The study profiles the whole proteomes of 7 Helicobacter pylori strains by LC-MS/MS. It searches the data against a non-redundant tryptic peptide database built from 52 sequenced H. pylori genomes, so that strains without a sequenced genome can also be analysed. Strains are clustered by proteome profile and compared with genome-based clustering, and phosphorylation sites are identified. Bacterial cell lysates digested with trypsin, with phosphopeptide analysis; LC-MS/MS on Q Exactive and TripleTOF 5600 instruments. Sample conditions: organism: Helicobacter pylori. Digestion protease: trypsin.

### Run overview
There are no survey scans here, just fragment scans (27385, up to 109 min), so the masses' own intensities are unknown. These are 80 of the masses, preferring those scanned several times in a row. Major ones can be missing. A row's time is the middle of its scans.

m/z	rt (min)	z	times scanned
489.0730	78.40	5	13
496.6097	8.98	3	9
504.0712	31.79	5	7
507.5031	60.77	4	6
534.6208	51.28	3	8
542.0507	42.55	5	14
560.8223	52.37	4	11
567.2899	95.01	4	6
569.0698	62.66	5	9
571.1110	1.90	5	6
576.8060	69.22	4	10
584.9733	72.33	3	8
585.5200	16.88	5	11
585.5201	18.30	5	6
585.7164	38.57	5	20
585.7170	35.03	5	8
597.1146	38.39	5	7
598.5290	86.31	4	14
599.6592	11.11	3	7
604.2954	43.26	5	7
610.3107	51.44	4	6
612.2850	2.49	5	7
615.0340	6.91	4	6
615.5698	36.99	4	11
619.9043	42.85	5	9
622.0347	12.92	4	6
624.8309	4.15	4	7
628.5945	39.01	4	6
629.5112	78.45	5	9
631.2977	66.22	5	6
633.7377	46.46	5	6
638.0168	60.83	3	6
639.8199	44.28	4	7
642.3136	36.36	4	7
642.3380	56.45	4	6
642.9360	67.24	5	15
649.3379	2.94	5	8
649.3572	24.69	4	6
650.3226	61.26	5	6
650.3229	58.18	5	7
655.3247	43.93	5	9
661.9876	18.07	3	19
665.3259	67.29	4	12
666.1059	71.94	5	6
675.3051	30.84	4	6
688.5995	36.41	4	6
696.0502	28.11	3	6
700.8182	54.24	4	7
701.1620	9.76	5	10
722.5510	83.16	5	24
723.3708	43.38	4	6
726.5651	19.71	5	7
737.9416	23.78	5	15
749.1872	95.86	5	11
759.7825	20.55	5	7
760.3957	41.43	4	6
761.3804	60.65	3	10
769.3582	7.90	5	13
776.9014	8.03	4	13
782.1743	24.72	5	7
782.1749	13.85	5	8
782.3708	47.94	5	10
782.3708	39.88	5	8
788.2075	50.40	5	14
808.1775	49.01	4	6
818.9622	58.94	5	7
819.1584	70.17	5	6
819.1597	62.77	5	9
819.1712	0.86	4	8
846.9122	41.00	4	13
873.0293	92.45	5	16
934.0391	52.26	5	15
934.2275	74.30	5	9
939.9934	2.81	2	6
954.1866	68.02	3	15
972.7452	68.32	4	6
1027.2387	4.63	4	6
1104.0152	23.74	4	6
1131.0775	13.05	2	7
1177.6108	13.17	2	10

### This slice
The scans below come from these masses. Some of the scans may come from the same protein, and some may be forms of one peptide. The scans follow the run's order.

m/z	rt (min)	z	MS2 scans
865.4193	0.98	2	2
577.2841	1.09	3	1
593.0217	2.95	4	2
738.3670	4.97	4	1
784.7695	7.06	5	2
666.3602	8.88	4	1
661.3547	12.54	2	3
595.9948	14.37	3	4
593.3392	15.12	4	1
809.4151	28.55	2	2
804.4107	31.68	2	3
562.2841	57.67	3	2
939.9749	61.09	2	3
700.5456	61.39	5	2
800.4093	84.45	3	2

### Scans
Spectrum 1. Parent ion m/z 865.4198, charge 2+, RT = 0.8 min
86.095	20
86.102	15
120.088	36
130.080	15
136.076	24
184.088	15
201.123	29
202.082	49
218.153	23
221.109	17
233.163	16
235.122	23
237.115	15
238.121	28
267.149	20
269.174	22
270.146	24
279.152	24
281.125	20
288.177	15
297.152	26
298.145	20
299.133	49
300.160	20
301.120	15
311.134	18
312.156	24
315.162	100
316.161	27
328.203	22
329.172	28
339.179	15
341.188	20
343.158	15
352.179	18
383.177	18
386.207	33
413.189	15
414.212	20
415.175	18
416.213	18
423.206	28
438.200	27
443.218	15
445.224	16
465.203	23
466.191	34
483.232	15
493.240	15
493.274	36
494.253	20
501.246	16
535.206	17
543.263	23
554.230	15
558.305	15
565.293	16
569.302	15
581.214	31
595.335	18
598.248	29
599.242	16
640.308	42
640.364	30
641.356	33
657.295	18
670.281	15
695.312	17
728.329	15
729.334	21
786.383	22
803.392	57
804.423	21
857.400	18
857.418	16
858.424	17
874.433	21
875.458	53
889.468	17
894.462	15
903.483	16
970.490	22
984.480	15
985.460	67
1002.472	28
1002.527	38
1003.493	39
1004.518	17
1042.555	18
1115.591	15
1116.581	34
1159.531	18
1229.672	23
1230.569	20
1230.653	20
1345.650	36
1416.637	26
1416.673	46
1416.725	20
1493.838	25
Ion assignments:
218.153 y2 +AK
493.274 y4 +FQ
874.433 y7 +AYF
1115.591 y9 +IQ
558.305 y9^2
202.082 b2 +NS
315.162 b3 +L
386.207 b4 +A
201.123 y2-17
786.383 y6-17
857.418 y7-17
985.460 y8-17
493.240 y8-17^2
297.152 b3-18
298.145 b3-17
598.248 b6-17
423.206 int. FFQ
86.095 L/I immonium
136.076 Y immonium
858.424 y7-17 13C
Sequence: NSLADNIQAYFFQAK [0.98]

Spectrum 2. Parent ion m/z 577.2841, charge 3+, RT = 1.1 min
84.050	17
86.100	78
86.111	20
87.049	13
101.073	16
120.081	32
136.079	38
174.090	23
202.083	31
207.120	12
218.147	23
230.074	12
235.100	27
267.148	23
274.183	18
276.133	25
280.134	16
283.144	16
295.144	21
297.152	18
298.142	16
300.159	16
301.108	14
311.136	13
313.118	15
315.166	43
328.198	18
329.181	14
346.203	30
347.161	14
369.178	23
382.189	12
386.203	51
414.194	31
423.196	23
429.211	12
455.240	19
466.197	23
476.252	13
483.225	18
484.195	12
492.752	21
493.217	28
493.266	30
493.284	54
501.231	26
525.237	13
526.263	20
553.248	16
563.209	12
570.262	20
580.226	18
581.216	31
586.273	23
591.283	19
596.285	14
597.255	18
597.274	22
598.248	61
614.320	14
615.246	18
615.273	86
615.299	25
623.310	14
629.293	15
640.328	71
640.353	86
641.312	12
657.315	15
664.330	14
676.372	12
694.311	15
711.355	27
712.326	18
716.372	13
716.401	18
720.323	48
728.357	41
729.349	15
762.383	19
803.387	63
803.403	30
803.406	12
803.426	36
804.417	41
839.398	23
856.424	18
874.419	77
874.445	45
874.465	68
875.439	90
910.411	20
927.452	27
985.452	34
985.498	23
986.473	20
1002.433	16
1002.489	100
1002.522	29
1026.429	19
Same neutral mass as scan 1, in a different charge state and at about the same time. Shared peaks include scan 1's b2, b3, b4, y2, y4 and y7.
Ion assignments:
218.147 y2 +AK
346.203 y3 +Q
493.284 y4 +F
640.353 y5 +F
803.406 y6 +Y
874.445 y7 +A
1002.489 y8 +Q
202.083 b2 +NS
315.166 b3 +L
386.203 b4 +A
501.231 b5 +D
615.273 b6 +N
728.357 b7 +I
856.424 b8 +Q
927.452 b9 +A
328.198 y3-18
329.181 y3-17
476.252 y4-17
623.310 y5-17
429.211 y7-17^2
664.330 y11-17^2
297.152 b3-18
298.142 b3-17
369.178 b4-17
483.225 b5-18
484.195 b5-17
597.255 b6-18
598.248 b6-17
839.398 b8-17
910.411 b9-17
174.090 a2
120.081 F immonium
Sequence: NSLADNIQAYFFQAK [0.99]

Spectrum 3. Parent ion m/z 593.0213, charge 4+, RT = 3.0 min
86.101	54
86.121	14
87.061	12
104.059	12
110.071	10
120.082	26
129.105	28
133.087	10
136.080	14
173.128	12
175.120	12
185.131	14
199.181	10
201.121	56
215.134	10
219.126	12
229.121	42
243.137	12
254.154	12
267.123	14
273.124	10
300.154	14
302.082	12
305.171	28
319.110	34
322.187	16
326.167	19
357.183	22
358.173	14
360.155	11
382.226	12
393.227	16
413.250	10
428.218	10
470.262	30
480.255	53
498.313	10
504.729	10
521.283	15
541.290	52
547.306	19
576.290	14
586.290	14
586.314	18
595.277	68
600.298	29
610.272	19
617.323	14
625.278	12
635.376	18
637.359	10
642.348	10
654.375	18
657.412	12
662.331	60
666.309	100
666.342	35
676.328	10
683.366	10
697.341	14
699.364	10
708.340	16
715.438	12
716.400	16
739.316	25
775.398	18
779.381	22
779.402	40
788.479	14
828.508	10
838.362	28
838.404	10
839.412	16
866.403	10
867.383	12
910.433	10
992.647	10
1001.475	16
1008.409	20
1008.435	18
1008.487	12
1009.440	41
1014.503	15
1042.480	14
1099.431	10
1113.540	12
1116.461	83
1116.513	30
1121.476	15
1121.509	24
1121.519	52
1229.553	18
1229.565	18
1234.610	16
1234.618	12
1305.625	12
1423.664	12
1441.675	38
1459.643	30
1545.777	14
Ion assignments:
175.120 y1 +R
322.187 y2 +F
393.227 y3 +A
480.255 y4 +S
595.277 y5 +D
666.309 y6 +A
779.402 y7 +L
910.433 y8 +M
229.121 b2 +VE
360.155 b3 +M
739.316 b6 +NHQ
838.404 b7 +V
1116.461 b9 +YD
1229.565 b10 +I
1459.643 b12 +ET
1099.431 b9-17
201.121 a2
300.154 int. LAD
110.071 H immonium
120.082 F immonium
Sequence: VEMNHQVYDIETMLADSAFR [0.99]

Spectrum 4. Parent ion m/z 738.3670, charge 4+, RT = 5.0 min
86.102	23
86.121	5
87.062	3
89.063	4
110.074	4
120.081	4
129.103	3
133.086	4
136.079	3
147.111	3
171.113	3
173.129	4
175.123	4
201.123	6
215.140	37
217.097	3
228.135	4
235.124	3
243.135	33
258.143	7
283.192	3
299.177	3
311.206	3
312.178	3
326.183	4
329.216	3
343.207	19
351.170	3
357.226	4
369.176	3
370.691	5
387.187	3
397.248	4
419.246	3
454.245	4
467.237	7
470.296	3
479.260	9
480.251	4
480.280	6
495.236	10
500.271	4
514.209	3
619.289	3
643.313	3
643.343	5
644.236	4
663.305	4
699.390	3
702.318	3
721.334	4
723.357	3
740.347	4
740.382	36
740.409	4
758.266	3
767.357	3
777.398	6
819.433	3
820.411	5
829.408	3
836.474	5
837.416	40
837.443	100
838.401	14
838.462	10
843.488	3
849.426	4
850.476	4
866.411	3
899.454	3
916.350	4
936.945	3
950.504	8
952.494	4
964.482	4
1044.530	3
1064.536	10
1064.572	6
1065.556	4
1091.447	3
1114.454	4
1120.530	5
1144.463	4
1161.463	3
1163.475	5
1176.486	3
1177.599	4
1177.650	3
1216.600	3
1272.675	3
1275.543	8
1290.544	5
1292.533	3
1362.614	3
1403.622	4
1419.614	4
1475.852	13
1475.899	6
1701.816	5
Ion assignments:
343.207 y3 +PAR
643.343 y5 +YH
740.382 y6 +P
370.691 y6^2
837.443 y7 +P
950.504 y8 +L
1064.572 y9 +N
1177.650 y10 +L
243.135 b2 +LE
500.271 b5 +IGS
326.183 y3-17
723.357 y6-17
820.411 y7-17
215.140 a2
258.143 int. IGS
387.187 int. EIGS
495.236 int. PPYH
514.209 int. NDFH
110.074 H immonium
120.081 F immonium
Sequence: LEIGSLVENDFHNFSALNLPPYHPAR [0.90]

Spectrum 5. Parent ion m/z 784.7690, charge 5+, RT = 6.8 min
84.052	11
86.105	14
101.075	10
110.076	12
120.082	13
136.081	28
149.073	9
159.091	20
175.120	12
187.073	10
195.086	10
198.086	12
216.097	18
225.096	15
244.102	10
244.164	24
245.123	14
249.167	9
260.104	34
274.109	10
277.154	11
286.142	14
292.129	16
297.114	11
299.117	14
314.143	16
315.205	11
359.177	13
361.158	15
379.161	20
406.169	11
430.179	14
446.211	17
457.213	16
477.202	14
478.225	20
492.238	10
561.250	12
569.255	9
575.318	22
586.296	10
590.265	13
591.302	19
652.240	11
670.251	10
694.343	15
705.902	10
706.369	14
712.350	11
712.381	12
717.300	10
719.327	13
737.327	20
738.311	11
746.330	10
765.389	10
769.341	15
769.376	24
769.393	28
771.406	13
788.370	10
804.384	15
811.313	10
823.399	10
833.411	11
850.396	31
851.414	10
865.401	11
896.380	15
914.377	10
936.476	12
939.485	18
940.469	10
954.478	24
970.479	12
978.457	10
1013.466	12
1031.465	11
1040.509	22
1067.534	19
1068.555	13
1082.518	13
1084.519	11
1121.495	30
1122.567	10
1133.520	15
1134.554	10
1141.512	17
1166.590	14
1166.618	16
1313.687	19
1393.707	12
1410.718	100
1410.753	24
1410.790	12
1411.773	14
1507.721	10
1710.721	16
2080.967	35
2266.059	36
Ion assignments:
175.120 y1 +R
575.318 y5
712.381 y6 +H
769.393 y7 +G
939.485 y9 +GI
1166.618 y11 +VQ
1313.687 y12 +F
1410.753 y13 +P
954.478 y17^2
1040.509 y19^2 +GD
2266.059 y20 +W
260.104 b2 +MQ
359.177 b3 +V
446.211 b4 +S
737.327 b6 +QY
850.396 b7 +L
1013.466 b8 +Y
1141.512 b9 +Q
1393.707 y13-17
765.389 y14-18^2
719.327 b6-18
314.143 int. QNA
379.161 int. SQY
406.169 int. YQN
478.225 int. VSQY
120.082 F immonium
159.091 W immonium
Sequence: MQVSQYLYQNAQSIWGDC[Carbamidomethyl]ISHPFVQGIGHGTLER [0.99]

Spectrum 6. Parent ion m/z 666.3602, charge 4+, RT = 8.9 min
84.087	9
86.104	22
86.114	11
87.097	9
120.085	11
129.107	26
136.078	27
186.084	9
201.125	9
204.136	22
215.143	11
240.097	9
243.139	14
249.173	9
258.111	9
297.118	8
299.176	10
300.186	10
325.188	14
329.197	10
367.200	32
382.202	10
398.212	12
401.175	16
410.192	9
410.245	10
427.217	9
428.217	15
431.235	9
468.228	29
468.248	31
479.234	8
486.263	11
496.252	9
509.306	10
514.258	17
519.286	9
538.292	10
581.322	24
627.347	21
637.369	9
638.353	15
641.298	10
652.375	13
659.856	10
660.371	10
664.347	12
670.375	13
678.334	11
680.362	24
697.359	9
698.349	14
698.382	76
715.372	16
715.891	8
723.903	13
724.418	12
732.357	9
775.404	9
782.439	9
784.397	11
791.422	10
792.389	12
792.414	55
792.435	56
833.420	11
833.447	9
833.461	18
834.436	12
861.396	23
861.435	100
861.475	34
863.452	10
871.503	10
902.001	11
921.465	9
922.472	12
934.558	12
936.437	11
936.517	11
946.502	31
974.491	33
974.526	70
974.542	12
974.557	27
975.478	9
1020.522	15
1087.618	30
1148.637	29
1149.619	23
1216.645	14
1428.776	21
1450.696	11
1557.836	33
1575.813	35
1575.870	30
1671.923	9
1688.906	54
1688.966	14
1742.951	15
Ion assignments:
204.136 y2 +GK
367.200 y3 +Y
468.248 y4 +T
581.322 y5 +L
792.435 y7 +PN
921.465 y8 +E
1020.522 y9 +V
1148.637 y10 +K
723.903 y13^2 +QGI
1575.813 y14 +E
1688.906 y15 +L
401.175 b3 +EDR
514.258 b4 +L
627.347 b5 +L
698.382 b6 +A
861.435 b7 +Y
431.235 b7^2
974.526 b8 +L
1087.618 b9 +L
1216.645 b10 +E
871.503 b15^2
678.334 y6-17
775.404 y7-17
1428.776 y13-18
1557.836 y14-18
1671.923 y15-17
496.252 b4-18
680.362 b6-18
664.347 b11-17^2
486.263 a4
833.447 a7
325.188 int. PNL
136.078 Y immonium
Sequence: EDRLLAYLLEQGIKVEPNLTYGK [0.99]

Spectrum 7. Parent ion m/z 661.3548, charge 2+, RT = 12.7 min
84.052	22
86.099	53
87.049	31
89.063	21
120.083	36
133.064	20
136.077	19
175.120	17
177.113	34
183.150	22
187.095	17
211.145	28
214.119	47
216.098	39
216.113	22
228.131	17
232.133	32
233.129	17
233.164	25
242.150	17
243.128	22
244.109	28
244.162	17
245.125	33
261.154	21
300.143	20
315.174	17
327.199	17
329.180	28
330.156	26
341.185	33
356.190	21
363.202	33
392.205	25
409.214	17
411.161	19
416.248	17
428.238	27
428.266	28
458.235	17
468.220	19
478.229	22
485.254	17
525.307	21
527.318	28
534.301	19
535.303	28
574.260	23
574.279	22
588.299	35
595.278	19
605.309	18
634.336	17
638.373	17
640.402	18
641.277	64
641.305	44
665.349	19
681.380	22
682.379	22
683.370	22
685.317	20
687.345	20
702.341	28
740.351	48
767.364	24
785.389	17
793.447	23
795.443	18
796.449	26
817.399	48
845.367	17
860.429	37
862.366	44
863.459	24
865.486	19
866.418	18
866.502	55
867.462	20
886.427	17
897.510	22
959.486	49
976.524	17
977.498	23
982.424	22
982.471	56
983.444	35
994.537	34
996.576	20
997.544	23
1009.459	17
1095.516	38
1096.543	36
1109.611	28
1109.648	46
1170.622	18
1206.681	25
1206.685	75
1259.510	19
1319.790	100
Ion assignments:
232.133 y2 +VN
416.248 y4 +AL
214.119 b2 +VN
458.235 b4 +PF
605.309 b5 +F
977.498 b9
994.537 y9-17
959.486 b9-18
86.099 L/I immonium
120.083 F immonium
Sequence: VNPFFITSALVN [0.70]

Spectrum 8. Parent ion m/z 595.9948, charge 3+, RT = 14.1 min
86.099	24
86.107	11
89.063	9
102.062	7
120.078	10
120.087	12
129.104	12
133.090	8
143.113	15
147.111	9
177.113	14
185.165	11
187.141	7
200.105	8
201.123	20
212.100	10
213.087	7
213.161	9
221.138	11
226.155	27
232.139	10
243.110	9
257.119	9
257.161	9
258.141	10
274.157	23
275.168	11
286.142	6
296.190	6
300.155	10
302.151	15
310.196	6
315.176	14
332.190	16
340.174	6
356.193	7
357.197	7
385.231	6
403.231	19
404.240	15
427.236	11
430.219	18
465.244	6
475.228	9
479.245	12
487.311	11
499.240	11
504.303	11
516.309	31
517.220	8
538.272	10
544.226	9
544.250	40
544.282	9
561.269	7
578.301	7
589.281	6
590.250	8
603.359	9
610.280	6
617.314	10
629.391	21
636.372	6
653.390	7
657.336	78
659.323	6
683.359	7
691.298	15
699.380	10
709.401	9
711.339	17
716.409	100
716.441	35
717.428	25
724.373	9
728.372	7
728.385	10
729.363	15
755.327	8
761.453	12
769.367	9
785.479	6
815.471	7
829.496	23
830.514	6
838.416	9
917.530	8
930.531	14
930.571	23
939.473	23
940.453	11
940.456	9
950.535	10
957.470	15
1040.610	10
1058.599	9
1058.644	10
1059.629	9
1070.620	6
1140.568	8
Ion assignments:
147.111 y1 +K
275.168 y2 +Q
332.190 y3 +G
403.231 y4 +A
516.309 y5 +I
629.391 y6 +L
716.441 y7 +S
829.496 y8 +I
930.571 y9 +T
1058.599 y10 +Q
302.151 b2 +[Carbamidomethyl]-IM
430.219 b3 +Q
544.250 b4 +N
657.336 b5 +I
728.372 b6 +A
957.470 b8 +QT
257.161 y2-18
258.141 y2-17
1040.610 y10-18
711.339 b6-17
838.416 b7-18
939.473 b8-18
940.456 b8-17
1140.568 b10-17
274.157 a2
356.193 int. QNI
Sequence: [Carbamidomethyl]-IMQNIAQTISLIAGQK [0.70]

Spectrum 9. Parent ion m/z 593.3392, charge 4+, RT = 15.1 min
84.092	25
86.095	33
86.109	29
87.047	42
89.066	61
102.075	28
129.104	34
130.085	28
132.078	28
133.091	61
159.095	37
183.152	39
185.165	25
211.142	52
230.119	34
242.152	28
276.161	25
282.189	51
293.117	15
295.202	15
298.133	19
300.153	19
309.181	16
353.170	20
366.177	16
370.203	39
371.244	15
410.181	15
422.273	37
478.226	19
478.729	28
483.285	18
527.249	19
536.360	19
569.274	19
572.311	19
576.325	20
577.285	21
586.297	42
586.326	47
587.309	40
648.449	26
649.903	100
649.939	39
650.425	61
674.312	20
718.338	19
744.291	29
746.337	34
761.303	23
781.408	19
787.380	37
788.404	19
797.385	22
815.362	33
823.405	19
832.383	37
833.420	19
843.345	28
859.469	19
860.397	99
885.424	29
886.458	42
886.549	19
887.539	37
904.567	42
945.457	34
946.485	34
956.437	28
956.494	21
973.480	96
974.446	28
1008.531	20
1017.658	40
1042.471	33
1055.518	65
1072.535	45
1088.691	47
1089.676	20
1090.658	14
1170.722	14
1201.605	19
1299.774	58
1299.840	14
Ion assignments:
648.449 y5
904.567 y7 +QQ
1017.658 y8 +L
1088.691 y9 +A
860.397 b7
973.480 b8 +L
129.104 y1-18
130.085 y1-17
887.539 y7-17
744.291 b6-17
478.729 b8-17^2
1055.518 b9-17
159.095 a1
86.095 L/I immonium
Sequence: WSERDSVLVPLALQQILFKK [0.90]

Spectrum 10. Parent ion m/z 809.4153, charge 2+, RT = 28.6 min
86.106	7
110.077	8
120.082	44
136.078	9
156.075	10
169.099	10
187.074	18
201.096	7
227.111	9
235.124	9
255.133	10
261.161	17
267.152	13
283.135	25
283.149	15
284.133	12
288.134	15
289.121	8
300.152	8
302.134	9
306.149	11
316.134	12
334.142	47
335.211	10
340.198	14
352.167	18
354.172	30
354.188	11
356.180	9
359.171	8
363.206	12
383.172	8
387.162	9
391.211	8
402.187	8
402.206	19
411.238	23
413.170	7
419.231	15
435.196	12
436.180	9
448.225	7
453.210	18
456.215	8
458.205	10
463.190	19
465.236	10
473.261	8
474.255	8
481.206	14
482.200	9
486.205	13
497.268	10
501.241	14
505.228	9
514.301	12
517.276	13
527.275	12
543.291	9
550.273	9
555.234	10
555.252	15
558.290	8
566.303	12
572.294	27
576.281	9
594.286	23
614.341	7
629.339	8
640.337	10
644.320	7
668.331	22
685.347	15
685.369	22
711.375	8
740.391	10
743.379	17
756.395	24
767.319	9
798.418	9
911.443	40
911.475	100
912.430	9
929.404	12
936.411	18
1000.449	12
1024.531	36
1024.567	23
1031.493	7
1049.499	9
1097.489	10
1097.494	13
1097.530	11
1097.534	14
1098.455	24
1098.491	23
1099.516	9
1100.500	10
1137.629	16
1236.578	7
Ion assignments:
156.075 y1 +H
227.111 y2 +A
340.198 y3 +L
411.238 y4 +A
629.339 y6 +AF
743.379 y7 +N
911.475 y9 +PA
1024.567 y10 +L
1137.629 y11 +I
187.074 b2 +EG
334.142 b3 +F
481.206 b4 +F
594.286 b5 +I
316.134 b3-18
463.190 b4-18
576.281 b5-18
306.149 a3
453.210 a4
352.167 int. GFF
501.241 int. PANAF
120.082 F immonium
Sequence: EGFFILPANAFALAH [0.99]

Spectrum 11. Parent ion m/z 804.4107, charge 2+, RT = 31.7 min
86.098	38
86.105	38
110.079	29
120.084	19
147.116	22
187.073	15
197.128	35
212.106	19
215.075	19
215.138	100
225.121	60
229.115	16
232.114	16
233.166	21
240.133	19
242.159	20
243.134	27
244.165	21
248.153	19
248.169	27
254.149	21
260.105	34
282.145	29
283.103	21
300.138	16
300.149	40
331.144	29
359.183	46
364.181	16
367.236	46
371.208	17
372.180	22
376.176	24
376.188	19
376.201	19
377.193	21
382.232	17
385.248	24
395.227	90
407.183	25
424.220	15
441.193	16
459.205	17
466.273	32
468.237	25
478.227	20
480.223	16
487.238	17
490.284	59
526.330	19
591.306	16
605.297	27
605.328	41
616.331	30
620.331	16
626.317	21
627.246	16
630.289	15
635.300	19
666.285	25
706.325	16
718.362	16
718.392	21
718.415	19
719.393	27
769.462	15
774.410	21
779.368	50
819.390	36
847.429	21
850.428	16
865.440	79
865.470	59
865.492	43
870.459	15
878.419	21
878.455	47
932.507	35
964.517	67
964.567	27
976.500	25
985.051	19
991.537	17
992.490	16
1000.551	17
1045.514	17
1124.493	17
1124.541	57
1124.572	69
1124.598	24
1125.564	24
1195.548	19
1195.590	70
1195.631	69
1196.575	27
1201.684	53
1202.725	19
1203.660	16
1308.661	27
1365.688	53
Ion assignments:
377.193 y3 +ETK
490.284 y4 +L
605.297 y5 +D
718.392 y6 +L
865.470 y7 +F
964.517 y8 +V
1124.572 y9 +C[Carbamidomethyl]
1195.590 y10 +A
1308.661 y11 +L
1365.688 y12 +G
243.134 b2 +EL
300.149 b3 +G
359.183 y3-18
424.220 y7-18^2
225.121 b2-18
282.145 b3-18
395.227 b4-18
466.273 b5-18
215.138 a2
459.205 int. DLET
86.098 L/I immonium
Sequence: ELGLAC[Carbamidomethyl]VFLDLETK [0.99]

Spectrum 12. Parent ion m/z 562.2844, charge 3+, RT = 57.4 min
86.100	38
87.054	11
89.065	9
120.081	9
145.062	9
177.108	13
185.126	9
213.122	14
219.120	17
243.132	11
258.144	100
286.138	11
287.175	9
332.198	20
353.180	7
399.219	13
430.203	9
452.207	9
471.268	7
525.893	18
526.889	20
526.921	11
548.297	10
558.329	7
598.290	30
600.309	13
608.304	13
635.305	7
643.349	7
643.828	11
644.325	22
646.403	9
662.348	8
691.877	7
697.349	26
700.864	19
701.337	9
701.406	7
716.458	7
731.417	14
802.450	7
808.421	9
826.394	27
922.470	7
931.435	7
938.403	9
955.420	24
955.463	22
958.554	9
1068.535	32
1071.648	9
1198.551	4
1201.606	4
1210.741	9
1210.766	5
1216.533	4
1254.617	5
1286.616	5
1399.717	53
Ion assignments: no assignments
Sequence: not identified

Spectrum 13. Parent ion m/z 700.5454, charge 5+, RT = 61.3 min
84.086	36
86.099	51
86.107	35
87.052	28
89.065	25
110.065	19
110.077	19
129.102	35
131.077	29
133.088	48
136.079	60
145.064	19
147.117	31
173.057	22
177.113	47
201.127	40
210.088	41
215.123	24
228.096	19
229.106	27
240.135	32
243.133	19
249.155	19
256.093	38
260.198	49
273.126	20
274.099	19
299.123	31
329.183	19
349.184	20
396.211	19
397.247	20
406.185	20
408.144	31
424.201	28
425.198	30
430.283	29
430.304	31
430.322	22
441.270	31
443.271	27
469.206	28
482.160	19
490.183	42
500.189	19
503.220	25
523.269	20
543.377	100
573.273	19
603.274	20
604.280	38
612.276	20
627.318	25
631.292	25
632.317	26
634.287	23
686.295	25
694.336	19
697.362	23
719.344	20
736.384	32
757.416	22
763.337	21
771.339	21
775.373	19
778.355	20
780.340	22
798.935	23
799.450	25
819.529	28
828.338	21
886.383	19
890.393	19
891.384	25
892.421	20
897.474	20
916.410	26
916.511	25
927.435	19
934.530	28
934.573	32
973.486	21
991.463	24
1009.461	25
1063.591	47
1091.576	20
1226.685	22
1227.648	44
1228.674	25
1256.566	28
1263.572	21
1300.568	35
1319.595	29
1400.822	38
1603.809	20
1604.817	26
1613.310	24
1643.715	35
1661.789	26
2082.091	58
Ion assignments:
260.198 y2 +LK
430.304 y4 +GL
543.377 y5 +L
819.529 y7 +YL
934.573 y8 +D
1063.591 y9 +E
1226.685 y10 +Y
798.935 y13^2 +LEK
2082.091 y18
1613.310 y28^2
173.057 b2 +N[Deamidated]G
274.099 b3 +T
916.410 b17^2
129.102 y1-18
1604.817 y28-17^2
256.093 b3-18
1300.568 b12-18
1643.715 b15-18
86.099 L/I immonium
Sequence: N[Deamidated]GTQDLQHSAQHVEDLGALEKYEDYLLGLLK [0.85]

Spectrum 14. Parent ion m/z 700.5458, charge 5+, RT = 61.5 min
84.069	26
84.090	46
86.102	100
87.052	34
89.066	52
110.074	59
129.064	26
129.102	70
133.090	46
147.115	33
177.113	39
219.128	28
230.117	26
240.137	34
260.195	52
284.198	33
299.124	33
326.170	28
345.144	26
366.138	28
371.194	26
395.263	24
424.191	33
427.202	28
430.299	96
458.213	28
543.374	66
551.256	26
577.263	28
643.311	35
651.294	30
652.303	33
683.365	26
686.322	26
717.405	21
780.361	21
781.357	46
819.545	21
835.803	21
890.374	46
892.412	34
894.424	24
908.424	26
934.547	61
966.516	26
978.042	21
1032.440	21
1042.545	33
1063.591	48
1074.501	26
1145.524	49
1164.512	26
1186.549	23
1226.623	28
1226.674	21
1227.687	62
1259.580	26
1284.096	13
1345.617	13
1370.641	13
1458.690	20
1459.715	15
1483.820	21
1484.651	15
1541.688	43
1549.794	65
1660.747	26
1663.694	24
Ion assignments:
147.115 y1 +K
260.195 y2 +L
430.299 y4 +GL
819.545 y7 +YLL
934.547 y8 +D
1063.591 y9 +E
1226.674 y10 +Y
1483.820 y12 +EK
129.102 y1-18
1164.512 b11-17
110.074 H immonium
Sequence: N[Deamidated]GTQDLQHSAQHVEDLGALEKYEDYLLGLLK [0.50] / NGTQDLQHSAQHVEDLGALEKYEDYLLGLLK via the M+1 peak [0.20] / NGTQDLQHSAQ[Deamidated]HVEDLGALEKYEDYLLGLLK [0.10] / NGTQDLQ[Deamidated]HSAQHVEDLGALEKYEDYLLGLLK [0.05]

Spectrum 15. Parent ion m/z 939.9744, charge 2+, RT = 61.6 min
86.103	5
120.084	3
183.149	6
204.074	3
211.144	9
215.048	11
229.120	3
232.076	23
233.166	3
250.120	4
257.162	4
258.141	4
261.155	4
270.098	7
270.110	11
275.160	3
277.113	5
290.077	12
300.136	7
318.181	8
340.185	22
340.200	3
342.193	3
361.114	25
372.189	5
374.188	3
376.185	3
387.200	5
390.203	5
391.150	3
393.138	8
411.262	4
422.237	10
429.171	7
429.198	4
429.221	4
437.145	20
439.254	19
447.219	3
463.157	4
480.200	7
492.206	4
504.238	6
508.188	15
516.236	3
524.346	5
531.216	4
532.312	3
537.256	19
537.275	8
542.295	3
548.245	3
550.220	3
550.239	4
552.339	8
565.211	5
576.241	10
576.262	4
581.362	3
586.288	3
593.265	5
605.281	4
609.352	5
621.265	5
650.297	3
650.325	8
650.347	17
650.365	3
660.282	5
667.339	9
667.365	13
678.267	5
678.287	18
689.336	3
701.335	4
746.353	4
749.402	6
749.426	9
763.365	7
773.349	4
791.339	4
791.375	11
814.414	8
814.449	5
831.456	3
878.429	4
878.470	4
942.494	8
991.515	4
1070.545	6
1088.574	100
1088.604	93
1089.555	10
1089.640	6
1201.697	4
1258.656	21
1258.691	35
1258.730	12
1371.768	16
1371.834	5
Ion assignments:
422.237 y3 +FQK
537.275 y4 +D
650.347 y5 +L
749.426 y6 +V
878.470 y7 +E
1088.604 y9 +PL
1201.697 y10 +I
1258.691 y11 +G
1371.768 y12 +L
232.076 b2 +AC[Carbamidomethyl]
361.114 b3 +E
508.188 b4 +F
621.265 b5 +L
678.287 b6 +G
791.375 b7 +I
257.162 y2-18
258.141 y2-17
660.282 b6-18
650.297 a6
318.181 int. FLG
340.185 int. PLE
372.189 int. EFL-18
376.185 int. LDF
390.203 int. EFL
437.145 int. C[Carbamidomethyl]EF
439.254 int. PLEV
552.339 int. PLEVL
667.365 int. PLEVLD
Sequence: AC[Carbamidomethyl]EFLGIPLEVLDFQK [0.99]

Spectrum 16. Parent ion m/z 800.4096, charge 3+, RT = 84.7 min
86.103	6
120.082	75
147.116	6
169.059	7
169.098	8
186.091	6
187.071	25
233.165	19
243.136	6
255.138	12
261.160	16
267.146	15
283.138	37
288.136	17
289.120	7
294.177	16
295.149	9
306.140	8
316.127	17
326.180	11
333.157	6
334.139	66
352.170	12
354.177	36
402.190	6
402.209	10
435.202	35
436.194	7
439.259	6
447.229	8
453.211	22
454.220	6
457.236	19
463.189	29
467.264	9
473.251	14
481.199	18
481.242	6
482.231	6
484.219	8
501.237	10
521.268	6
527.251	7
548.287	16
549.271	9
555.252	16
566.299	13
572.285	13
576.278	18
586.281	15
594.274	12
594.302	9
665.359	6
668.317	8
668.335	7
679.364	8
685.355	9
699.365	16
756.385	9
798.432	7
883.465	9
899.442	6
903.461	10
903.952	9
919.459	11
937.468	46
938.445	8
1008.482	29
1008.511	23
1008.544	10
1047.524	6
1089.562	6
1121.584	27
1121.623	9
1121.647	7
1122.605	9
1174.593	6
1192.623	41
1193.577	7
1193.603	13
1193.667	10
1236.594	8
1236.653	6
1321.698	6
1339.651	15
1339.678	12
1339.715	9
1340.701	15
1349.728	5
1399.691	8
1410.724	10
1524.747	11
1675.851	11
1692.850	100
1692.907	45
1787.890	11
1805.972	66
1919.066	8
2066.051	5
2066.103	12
Compared with scan 10, the neutral mass is about 781.39 Da heavier. Recurring here: scan 10's b2, b3 and b4. Moved by the same mass: that scan's y1 to 937.468 (y7 here), y2 to 1008.511 (y8 here), y3 to 1121.584 (y9 here), y4 to 1192.623 (y10 here), y6 to 1410.724 (y12 here).
Ion assignments:
147.116 y1 +K
294.177 y2 +F
457.236 y3 +Y
586.281 y4 +E
699.365 y5 +I
937.468 y7 +HT
1008.511 y8 +A
1121.584 y9 +L
1192.623 y10 +A
1339.715 y11 +F
1410.724 y12 +A
1524.747 y13 +N
1692.850 y15 +PA
1805.972 y16 +L
903.461 y16^2
1919.066 y17 +I
2066.103 y18 +F
187.071 b2 +EG
334.139 b3 +F
481.199 b4 +F
594.302 b5 +I
919.459 y7-18
1174.593 y10-18
1321.698 y11-18
1675.851 y15-17
169.059 b2-18
316.127 b3-18
463.189 b4-18
576.278 b5-18
306.140 a3
453.211 a4
283.138 int. PAN
354.177 int. PANA
120.082 F immonium
Sequence: EGFFILPANAFALAHTIEYFK [0.99]

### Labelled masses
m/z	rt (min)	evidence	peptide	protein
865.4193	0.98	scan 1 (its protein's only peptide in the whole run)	NSLADNIQAYFFQAK	Rod shape-determining protein MreC (A0A1Q9J964) (rests on one peptide)
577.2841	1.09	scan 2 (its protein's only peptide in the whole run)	NSLADNIQAYFFQAK	Rod shape-determining protein MreC (A0A1Q9J964) (rests on one peptide)
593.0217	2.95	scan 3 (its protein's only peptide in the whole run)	VEMNHQVYDIETMLADSAFR	Flagellar motor protein (A0A024C633) (rests on one peptide)
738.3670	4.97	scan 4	LEIGSLVENDFHNFSALNLPPYHPAR	a variant or close relative of pheS
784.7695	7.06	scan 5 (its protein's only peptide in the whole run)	MQVSQYLYQNAQSIWGDC[Carbamidomethyl]ISHPFVQGIGHGTLER	tenA (rests on one peptide)
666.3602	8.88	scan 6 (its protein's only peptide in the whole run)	EDRLLAYLLEQGIKVEPNLTYGK	lysS (rests on one peptide)
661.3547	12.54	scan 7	VNPFFITSALVN (uncertain)	3-oxoacyl-[acyl-carrier-protein] synthase 2 (A0ABD4B6A9), if the peptide is right
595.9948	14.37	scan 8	[Carbamidomethyl]-IMQNIAQTISLIAGQK (uncertain)	rplE, if the peptide is right
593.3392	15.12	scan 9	WSERDSVLVPLALQQILFKK	folK
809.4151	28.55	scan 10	EGFFILPANAFALAH	dcd
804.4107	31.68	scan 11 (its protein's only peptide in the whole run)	ELGLAC[Carbamidomethyl]VFLDLETK	HP_0274 (rests on one peptide)
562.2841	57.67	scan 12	unassigned	-
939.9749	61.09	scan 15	AC[Carbamidomethyl]EFLGIPLEVLDFQK	mnmA
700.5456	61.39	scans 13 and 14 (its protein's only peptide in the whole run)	N[Deamidated]GTQDLQHSAQHVEDLGALEKYEDYLLGLLK	Methyltransferase (A0A083YFW0) (rests on one peptide)
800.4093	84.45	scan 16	EGFFILPANAFALAHTIEYFK	dcd

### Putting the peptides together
- Scans 10 and 16: 2 peptides of dCTP deaminase (dcd, Q9ZKD0). These scans cover residues 77-97 of its 188 residues.